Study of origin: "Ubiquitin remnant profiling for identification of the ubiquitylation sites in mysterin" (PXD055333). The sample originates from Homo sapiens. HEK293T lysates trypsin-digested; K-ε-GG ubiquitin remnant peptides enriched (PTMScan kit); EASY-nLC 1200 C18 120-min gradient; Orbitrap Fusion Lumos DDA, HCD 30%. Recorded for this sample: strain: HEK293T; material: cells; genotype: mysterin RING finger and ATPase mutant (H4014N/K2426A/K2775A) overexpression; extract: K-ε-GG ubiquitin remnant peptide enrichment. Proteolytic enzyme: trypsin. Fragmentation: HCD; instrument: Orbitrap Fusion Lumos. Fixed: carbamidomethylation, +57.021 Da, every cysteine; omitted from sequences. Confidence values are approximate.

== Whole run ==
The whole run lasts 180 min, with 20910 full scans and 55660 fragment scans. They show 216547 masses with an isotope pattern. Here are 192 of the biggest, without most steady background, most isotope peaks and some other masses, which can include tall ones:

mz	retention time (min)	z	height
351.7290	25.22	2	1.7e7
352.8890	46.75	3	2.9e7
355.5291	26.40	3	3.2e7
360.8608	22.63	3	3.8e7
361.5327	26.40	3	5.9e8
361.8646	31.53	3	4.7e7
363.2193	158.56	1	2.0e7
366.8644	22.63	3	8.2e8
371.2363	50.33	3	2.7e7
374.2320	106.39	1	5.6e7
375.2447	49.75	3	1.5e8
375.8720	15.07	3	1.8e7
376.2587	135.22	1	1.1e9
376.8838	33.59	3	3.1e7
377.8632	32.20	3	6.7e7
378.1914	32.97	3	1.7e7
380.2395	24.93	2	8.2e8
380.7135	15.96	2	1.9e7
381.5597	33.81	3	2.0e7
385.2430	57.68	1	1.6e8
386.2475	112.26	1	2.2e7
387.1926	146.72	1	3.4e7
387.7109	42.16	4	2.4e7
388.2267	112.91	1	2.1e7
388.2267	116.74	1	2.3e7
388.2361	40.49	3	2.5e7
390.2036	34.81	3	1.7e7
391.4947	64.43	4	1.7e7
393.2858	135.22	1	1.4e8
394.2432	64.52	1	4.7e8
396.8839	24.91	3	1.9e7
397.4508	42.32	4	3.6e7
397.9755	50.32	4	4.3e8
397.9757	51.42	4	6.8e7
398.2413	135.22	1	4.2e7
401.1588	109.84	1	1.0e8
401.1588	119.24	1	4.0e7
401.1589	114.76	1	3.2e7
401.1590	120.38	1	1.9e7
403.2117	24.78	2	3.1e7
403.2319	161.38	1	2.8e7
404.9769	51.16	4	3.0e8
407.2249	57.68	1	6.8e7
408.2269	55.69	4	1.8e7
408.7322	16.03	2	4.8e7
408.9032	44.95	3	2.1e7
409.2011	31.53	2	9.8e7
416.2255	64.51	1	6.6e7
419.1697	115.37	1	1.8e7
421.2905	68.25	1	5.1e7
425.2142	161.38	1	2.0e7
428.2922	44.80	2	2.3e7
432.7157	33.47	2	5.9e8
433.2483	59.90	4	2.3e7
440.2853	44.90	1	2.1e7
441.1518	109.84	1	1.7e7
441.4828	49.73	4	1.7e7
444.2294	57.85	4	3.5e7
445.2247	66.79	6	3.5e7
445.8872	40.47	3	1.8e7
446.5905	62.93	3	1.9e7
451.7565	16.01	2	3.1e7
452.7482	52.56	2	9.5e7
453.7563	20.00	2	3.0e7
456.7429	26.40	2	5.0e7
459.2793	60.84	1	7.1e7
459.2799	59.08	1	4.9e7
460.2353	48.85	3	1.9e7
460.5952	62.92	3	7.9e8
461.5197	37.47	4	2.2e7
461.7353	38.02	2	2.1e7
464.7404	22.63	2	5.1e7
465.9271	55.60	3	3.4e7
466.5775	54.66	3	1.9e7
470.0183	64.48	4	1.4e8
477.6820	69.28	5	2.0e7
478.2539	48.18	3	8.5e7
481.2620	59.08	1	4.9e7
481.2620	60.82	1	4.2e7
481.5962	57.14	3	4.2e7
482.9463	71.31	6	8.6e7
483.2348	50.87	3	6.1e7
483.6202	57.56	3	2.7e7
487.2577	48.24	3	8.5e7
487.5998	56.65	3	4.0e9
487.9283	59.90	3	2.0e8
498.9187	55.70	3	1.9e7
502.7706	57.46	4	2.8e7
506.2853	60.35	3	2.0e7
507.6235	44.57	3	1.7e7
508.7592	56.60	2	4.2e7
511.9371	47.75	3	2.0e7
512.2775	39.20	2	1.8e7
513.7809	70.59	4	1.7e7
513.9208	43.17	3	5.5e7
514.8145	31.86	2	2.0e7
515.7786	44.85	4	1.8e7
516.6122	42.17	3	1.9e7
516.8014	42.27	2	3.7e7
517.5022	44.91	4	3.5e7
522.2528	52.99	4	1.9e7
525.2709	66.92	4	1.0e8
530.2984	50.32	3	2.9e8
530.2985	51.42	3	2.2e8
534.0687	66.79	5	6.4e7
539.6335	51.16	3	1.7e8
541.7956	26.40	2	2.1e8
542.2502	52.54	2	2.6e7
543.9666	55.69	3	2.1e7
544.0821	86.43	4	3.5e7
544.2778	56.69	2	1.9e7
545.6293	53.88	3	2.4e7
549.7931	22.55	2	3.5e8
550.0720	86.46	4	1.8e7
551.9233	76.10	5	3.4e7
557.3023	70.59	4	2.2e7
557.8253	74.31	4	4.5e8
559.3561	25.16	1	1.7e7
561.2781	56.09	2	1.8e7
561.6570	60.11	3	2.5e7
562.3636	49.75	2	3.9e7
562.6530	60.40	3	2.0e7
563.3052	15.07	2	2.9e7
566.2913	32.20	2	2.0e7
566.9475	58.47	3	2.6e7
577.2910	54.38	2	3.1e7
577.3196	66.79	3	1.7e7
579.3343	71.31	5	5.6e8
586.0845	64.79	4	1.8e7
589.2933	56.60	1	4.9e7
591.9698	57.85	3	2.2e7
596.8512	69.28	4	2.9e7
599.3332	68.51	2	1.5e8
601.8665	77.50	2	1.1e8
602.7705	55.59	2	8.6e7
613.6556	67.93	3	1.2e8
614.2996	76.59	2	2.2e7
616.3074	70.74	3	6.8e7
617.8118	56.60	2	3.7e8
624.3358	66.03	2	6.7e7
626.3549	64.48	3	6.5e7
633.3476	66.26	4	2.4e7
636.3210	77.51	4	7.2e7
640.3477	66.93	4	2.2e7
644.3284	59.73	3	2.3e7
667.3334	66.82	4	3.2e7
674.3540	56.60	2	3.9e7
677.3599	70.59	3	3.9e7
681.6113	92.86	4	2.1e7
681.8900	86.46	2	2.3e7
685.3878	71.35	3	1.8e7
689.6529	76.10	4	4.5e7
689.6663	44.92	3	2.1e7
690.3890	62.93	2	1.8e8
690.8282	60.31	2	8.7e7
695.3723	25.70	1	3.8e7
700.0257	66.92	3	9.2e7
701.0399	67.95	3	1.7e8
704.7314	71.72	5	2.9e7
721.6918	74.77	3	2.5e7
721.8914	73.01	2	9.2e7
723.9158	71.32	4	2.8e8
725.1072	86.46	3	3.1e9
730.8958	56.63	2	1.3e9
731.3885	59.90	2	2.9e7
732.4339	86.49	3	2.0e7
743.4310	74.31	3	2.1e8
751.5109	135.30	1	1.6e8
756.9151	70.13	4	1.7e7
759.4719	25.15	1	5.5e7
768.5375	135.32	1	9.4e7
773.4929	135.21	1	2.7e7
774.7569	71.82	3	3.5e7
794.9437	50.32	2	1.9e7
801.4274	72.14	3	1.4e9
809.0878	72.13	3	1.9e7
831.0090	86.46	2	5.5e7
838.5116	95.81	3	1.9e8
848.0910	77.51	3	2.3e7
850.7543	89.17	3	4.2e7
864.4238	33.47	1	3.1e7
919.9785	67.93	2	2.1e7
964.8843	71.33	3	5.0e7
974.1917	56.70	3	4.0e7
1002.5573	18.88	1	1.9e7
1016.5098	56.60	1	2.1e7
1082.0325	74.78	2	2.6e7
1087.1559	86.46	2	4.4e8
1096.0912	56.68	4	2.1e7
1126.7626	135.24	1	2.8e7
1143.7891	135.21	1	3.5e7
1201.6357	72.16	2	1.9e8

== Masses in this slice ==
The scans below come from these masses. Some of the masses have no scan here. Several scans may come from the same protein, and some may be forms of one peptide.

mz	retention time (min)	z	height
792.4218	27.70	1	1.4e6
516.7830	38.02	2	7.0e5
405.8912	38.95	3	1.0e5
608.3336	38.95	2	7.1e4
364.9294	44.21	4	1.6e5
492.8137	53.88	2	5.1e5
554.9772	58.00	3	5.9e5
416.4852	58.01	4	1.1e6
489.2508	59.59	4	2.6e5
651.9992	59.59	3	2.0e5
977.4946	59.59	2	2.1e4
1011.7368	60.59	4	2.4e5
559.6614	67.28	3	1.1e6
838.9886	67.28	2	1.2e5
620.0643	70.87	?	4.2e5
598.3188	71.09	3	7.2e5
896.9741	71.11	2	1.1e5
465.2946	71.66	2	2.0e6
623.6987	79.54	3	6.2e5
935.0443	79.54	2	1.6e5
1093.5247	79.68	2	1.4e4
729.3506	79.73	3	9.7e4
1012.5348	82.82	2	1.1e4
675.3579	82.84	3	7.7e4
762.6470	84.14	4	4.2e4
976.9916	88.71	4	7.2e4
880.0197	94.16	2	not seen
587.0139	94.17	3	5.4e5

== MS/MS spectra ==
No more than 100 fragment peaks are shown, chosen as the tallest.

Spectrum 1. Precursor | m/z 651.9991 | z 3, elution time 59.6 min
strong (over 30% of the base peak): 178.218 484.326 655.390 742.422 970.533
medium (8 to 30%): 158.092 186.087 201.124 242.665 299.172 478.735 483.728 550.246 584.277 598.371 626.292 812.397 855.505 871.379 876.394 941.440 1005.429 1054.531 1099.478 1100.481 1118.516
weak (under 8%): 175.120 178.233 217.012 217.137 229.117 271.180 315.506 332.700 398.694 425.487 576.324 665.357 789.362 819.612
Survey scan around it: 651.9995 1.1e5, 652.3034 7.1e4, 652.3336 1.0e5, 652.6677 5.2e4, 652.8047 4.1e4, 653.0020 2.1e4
Peak annotations:
175.120 y1 +R
484.326 y4 +PVL
242.665 y4++
598.371 y5 +N
655.390 y6 +G
742.422 y7 +S
855.505 y8 +L
970.533 y9 +D
871.379 b7
1099.478 b9 +ID
550.246 b9++
158.092 y1-NH3
271.180 y2-NH3
483.728 b8-H2O++
201.124 internal-LS
229.117 internal-ID
1100.481 b9 isotope
Match: GSESHK(gg)MIDLSGNPVLR (high, 99%)
From: CDP-diacylglycerol--inositol 3-phosphatidyltransferase (CDIPT, O14735)

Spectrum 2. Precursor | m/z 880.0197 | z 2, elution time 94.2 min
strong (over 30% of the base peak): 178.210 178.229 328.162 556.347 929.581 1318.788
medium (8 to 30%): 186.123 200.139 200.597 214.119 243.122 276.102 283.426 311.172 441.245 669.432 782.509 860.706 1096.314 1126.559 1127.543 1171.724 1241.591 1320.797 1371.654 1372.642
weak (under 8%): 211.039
Peak annotations:
556.347 y5
669.432 y6 +I
782.509 y7 +I
929.581 y8 +F
1171.724 y9 +K(gg)
1318.788 y10 +F
214.119 b2 +NV
328.162 b3 +N
441.245 b4 +I
186.123 a2
311.172 internal-PNV
Match: NVNIFK(gg)FIIPNVVK (high, 99%)
From: L-lactate dehydrogenase A chain (LDHA, P00338)

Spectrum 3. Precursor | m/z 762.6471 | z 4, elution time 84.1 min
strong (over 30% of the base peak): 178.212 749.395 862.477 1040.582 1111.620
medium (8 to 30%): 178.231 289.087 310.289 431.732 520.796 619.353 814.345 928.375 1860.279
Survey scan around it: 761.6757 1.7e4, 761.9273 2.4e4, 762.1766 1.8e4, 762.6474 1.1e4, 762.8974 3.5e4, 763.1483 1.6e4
Peak annotations:
1040.582 y8
520.796 y8++
1111.620 y9 +A
749.395 b7
862.477 b8 +I
Match: HNVEVLGILSDDVETDTVAPGENLK(gg)IR (low, 60%)
From: Eukaryotic peptide chain release factor GTP-binding subunit ERF3A (GSPT1, P15170), if the peptide is right

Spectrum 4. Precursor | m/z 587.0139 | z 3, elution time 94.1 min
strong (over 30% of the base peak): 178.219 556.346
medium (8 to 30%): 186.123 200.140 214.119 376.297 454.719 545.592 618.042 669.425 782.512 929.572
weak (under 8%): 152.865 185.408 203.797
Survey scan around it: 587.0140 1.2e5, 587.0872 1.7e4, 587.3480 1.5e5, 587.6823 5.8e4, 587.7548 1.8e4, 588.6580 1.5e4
Same neutral mass as scan 2, in a different charge state and at about the same time. Recurring here: scan 2's b2, y5, y6, y7 and y8.
Peak annotations:
556.346 y5
669.425 y6 +I
782.512 y7 +I
929.572 y8 +F
214.119 b2 +NV
186.123 a2
Match: NVNIFK(gg)FIIPNVVK (fairly high, 90%)
From: L-lactate dehydrogenase A chain (LDHA, P00338)

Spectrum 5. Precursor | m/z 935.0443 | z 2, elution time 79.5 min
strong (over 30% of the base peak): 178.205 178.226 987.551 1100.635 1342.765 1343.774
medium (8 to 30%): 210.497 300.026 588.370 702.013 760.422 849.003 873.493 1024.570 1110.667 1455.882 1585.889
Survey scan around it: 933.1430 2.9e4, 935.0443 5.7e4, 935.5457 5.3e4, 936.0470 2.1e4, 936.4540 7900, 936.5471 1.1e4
Peak annotations:
588.370 y5
760.422 y7 +GD
873.493 y8 +I
987.551 y9 +N
1100.635 y10 +L
1342.765 y11 +K(gg)
849.003 y15++
1343.774 y11 isotope
Match: TAIGALK(gg)LNIGDLQVTK (fairly high, 90%)
From: 26S proteasome non-ATPase regulatory subunit 13 (PSMD13, Q9UNM6)

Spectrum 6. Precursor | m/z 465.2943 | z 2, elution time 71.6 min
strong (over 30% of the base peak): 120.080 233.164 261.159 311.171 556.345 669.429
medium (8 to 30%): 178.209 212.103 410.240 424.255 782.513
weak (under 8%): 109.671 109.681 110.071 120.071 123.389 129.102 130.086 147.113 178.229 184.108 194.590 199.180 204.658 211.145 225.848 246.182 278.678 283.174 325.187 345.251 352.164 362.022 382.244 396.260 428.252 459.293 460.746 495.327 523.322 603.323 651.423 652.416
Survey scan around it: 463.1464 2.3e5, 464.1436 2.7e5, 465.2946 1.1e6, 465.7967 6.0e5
Against scan 4, the neutral mass is about 829.45 Da lighter. The peaks in common include scan 4's y5, y6 and y7.
Peak annotations:
147.113 y1 +K
246.182 y2 +V
345.251 y3 +V
459.293 y4 +N
556.345 y5 +P
278.678 y5++
669.429 y6 +I
782.513 y7 +I
261.159 b2 +FI
129.102 y1-H2O
130.086 y1-NH3
233.164 a2
184.108 internal-PN-CO
211.145 internal-IP
212.103 internal-PN
311.171 internal-PNV
325.187 internal-IPN
410.240 internal-PNVV
424.255 internal-IPNV
120.080 imm. F
Match: FIIPNVVK (high, 99%)
From: L-lactate dehydrogenase A chain (LDHA, P00338)

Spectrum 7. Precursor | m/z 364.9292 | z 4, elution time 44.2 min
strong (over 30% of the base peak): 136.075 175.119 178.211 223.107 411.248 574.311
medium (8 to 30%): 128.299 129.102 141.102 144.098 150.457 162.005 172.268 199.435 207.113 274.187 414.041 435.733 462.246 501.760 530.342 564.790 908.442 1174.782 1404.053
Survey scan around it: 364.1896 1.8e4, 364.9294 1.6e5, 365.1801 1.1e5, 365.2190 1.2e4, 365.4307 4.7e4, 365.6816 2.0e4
Peak annotations: no ion series assigned
Match: no confident match

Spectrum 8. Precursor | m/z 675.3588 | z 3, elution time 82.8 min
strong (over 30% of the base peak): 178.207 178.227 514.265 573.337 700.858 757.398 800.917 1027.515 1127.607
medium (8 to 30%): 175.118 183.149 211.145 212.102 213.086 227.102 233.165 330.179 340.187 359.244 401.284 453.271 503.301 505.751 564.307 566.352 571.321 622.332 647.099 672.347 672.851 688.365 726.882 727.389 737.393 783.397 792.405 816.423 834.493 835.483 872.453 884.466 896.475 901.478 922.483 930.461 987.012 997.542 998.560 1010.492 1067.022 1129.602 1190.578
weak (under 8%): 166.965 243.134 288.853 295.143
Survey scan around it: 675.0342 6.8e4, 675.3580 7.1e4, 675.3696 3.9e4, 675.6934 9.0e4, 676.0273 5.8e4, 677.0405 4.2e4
Peak annotations:
175.118 y1 +R
401.284 y3 +IL
573.337 y5 +GD
688.365 y6 +D
816.423 y7 +Q
930.461 y8 +N
1027.515 y9 +P
514.265 y9++
1190.578 y10 +Y
503.301 b3 +IFK(gg)
834.493 b6 +LAF
997.542 b7 +Y
1010.492 y9-NH3
505.751 y9-NH3++
233.165 a2
Match: IFK(gg)LAFYPNQDGDILR (high, 99%)
From: GTPase-activating protein and VPS9 domain-containing protein 1 (GAPVD1, Q14C86)

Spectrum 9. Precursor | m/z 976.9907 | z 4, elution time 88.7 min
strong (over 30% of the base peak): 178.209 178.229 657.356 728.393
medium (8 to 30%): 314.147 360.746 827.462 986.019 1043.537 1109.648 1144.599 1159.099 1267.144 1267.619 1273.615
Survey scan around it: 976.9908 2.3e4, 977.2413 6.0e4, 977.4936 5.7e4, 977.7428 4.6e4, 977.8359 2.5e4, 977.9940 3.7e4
Peak annotations:
657.356 y6
728.393 y7 +A
827.462 y8 +V
1043.537 y10 +DT
1144.599 y11 +T
1273.615 y12 +E
314.147 b3 +GQQ
1267.144 b22++
Match: GQQLVMMPNK(gg)HNVEVLGILSDDVETDTVAPGENLK (low, 60%)
From: Eukaryotic peptide chain release factor GTP-binding subunit ERF3A (GSPT1, P15170), if the peptide is right

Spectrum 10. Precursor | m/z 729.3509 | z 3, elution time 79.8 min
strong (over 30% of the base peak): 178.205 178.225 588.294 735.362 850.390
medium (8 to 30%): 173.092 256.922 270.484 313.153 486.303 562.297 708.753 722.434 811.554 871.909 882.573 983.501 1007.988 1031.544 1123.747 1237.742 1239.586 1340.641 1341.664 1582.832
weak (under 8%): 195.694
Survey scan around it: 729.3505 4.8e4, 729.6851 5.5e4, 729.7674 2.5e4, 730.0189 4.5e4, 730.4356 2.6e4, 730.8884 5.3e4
Peak annotations:
588.294 y5
735.362 y6 +F
850.390 y7 +D
1239.586 y9 +FK(gg)
1340.641 y10 +T
871.909 y13++ +CLE
173.092 b2 +TA
313.153 b4-H2O
Match: TAGTICLETFK(gg)DFPQMGR (fairly high, 90%)
From: Eukaryotic peptide chain release factor GTP-binding subunit ERF3A (GSPT1, P15170) (or a close relative)

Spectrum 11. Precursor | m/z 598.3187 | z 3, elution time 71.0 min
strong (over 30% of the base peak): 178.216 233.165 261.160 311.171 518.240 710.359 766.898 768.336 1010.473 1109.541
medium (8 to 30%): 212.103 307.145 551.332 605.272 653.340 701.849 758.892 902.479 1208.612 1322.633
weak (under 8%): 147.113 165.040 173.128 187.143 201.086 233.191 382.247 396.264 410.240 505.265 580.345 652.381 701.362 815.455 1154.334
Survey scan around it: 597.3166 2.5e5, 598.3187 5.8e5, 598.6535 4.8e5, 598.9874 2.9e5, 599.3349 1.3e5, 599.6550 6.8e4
Against scan 6, the neutral mass is about 863.36 Da heavier. The peaks in common include scan 6's b2 and y1. Moved by the same mass, divided by the ion's charge: that scan's y2 to 1109.541 (y8 here), y3 to 1208.612 (y9 here), y5++ to 710.359 (y11++ here).
Peak annotations:
147.113 y1 +K
307.145 y2 +C
518.240 y4 +PN
605.272 y5 +S
768.336 y6 +Y
1010.473 y7 +K(gg)
1109.541 y8 +V
1208.612 y9 +V
710.359 y11++ +PN
766.898 y12++ +I
261.160 b2 +FI
701.849 y11-NH3++
233.165 a2
212.103 internal-PN
311.171 internal-PNV
410.240 internal-PNVV
652.381 internal-PNVVK(gg)
Match: FIIPNVVK(gg)YSPNCK (high, 99%)
From: L-lactate dehydrogenase A chain (LDHA, P00338)

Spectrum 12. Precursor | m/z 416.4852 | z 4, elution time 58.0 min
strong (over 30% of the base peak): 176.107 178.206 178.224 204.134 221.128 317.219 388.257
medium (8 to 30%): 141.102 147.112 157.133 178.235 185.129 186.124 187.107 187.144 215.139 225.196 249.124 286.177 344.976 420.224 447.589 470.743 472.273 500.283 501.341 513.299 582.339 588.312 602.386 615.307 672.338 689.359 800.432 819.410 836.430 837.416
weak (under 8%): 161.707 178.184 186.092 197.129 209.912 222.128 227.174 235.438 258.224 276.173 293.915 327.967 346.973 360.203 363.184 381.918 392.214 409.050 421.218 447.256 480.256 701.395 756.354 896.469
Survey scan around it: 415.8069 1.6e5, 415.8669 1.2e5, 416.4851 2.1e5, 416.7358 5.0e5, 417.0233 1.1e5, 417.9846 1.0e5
Peak annotations:
147.112 y1 +K
204.134 y2 +G
317.219 y3 +I
388.257 y4 +A
501.341 y5 +I
602.386 y6 +T
472.273 y12+++
249.124 b2 +FT
819.410 b7
186.124 y2-H2O
187.107 y2-NH3
221.128 a2
286.177 internal-TIA
Match: FTLRDEGK(gg)TIAIGK (high, 99%)
From: Eukaryotic peptide chain release factor GTP-binding subunit ERF3A (GSPT1, P15170) (or a close relative)

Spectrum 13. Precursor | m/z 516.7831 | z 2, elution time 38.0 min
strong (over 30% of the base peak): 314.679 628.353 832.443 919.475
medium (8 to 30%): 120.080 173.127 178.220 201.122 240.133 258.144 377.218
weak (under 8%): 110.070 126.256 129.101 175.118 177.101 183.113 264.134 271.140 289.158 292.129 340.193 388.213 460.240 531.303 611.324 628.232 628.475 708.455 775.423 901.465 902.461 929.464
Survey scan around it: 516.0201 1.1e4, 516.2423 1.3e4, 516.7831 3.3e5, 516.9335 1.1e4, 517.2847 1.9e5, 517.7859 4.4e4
Peak annotations:
175.118 y1 +R
289.158 y2 +N
531.303 y3 +K(gg)
628.353 y4 +P
314.679 y4++
775.423 y5 +F
388.213 y5++
832.443 y6 +G
919.475 y7 +S
460.240 y7++
201.122 b2 +IS
258.144 b3 +G
611.324 y4-NH3
901.465 y7-H2O
902.461 y7-NH3
183.113 b2-H2O
240.133 b3-H2O
173.127 a2
292.129 internal-SGF
120.080 imm. F
Match: ISGFPK(gg)NR (fairly high, 85%); else LSGFPK(gg)NR (very low, 10%)
Leucine and isoleucine cannot be told apart here.
From: L-lactate dehydrogenase A chain (LDHA, P00338) (or a close relative)

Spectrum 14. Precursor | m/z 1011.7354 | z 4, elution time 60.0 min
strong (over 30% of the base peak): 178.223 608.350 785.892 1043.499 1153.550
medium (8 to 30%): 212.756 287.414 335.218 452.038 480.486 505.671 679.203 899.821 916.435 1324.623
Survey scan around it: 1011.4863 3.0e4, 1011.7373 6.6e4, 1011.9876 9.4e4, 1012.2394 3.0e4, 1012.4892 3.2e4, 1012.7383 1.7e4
Peak annotations: no ion series assigned
Match: none found

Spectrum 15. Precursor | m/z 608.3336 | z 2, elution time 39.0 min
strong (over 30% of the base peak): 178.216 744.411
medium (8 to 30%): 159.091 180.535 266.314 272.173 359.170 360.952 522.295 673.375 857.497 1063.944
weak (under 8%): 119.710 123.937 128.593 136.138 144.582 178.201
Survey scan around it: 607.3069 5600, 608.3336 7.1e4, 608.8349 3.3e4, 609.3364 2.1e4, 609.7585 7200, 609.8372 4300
Peak annotations:
673.375 y4
744.411 y5 +A
857.497 y6 +I
522.295 y7++ +W
359.170 b3 +TAW
159.091 imm. W
Match: TAWIAK(gg)QQR (high, 99%)
From: GTPase-activating protein and VPS9 domain-containing protein 1 (GAPVD1, Q14C86)

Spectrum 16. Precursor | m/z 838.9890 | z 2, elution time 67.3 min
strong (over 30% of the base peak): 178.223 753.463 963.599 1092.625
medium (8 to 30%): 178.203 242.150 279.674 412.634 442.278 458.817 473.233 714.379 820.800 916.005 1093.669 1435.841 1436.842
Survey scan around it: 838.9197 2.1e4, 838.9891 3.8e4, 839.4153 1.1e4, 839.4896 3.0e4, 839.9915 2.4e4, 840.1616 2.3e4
Peak annotations:
442.278 y4
753.463 y7 +PTL
963.599 y9 +PL
1435.841 y12 +TK(gg)E
242.150 b2 +IQ
714.379 b5 +TK(gg)E
473.233 internal-TK(gg)E
1436.842 y12 isotope
Match: IQTK(gg)EPLPTLPLGR (fairly high, 90%)
From: Serine protease HTRA2, mitochondrial (HTRA2, O43464)

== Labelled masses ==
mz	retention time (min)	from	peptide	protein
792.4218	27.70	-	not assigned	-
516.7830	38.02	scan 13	ISGFPK(gg)NR	LDHA (or a close relative)
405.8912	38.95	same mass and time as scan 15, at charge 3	TAWIAK(gg)QQR	GAPVD1
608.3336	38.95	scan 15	TAWIAK(gg)QQR	GAPVD1
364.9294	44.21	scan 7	not assigned	-
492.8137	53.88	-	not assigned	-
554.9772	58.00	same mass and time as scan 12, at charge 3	FTLRDEGK(gg)TIAIGK	GSPT1 (or a close relative)
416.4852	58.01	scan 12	FTLRDEGK(gg)TIAIGK	GSPT1 (or a close relative)
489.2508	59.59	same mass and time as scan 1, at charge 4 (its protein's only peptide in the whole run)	GSESHK(gg)MIDLSGNPVLR	CDIPT (rests on one peptide)
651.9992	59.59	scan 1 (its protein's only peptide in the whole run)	GSESHK(gg)MIDLSGNPVLR	CDIPT (rests on one peptide)
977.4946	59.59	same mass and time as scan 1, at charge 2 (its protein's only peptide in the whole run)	GSESHK(gg)MIDLSGNPVLR	CDIPT (rests on one peptide)
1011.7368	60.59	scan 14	not assigned	-
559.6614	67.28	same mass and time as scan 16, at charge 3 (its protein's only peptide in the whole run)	IQTK(gg)EPLPTLPLGR	HTRA2 (rests on one peptide)
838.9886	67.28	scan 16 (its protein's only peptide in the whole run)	IQTK(gg)EPLPTLPLGR	HTRA2 (rests on one peptide)
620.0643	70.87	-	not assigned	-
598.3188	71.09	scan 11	FIIPNVVK(gg)YSPNCK	LDHA
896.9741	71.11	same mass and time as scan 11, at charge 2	FIIPNVVK(gg)YSPNCK	LDHA
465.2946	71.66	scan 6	FIIPNVVK	LDHA
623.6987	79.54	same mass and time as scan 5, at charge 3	TAIGALK(gg)LNIGDLQVTK	PSMD13
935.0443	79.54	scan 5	TAIGALK(gg)LNIGDLQVTK	PSMD13
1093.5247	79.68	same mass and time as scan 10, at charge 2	TAGTICLETFK(gg)DFPQMGR	GSPT1 (or a close relative)
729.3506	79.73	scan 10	TAGTICLETFK(gg)DFPQMGR	GSPT1 (or a close relative)
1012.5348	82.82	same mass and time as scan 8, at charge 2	IFK(gg)LAFYPNQDGDILR	GAPVD1
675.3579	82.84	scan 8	IFK(gg)LAFYPNQDGDILR	GAPVD1
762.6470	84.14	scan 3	HNVEVLGILSDDVETDTVAPGENLK(gg)IR (uncertain)	GSPT1, if the peptide is right
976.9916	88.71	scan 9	GQQLVMMPNK(gg)HNVEVLGILSDDVETDTVAPGENLK (uncertain)	GSPT1, if the peptide is right
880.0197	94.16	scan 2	NVNIFK(gg)FIIPNVVK	LDHA
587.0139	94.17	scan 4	NVNIFK(gg)FIIPNVVK	LDHA

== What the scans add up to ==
- Scans 2, 4, 6, 11 and 13: 4 peptides of L-lactate dehydrogenase A chain (LDHA, P00338). These scans cover residues 113-132 and 150-157 of its 332 residues. 1 of the peptides could also come from a close relative.
- Scans 8 and 15: 2 peptides of GTPase-activating protein and VPS9 domain-containing protein 1 (GAPVD1, Q14C86). These scans cover residues 44-52 and 1325-1340 of its 1478 residues.
- Scans 10 and 12: 2 peptides of Eukaryotic peptide chain release factor GTP-binding subunit ERF3A (GSPT1, P15170). These scans cover residues 459-490 of its 499 residues. Each could also come from a close relative. Scans 3 and 9 may belong here too.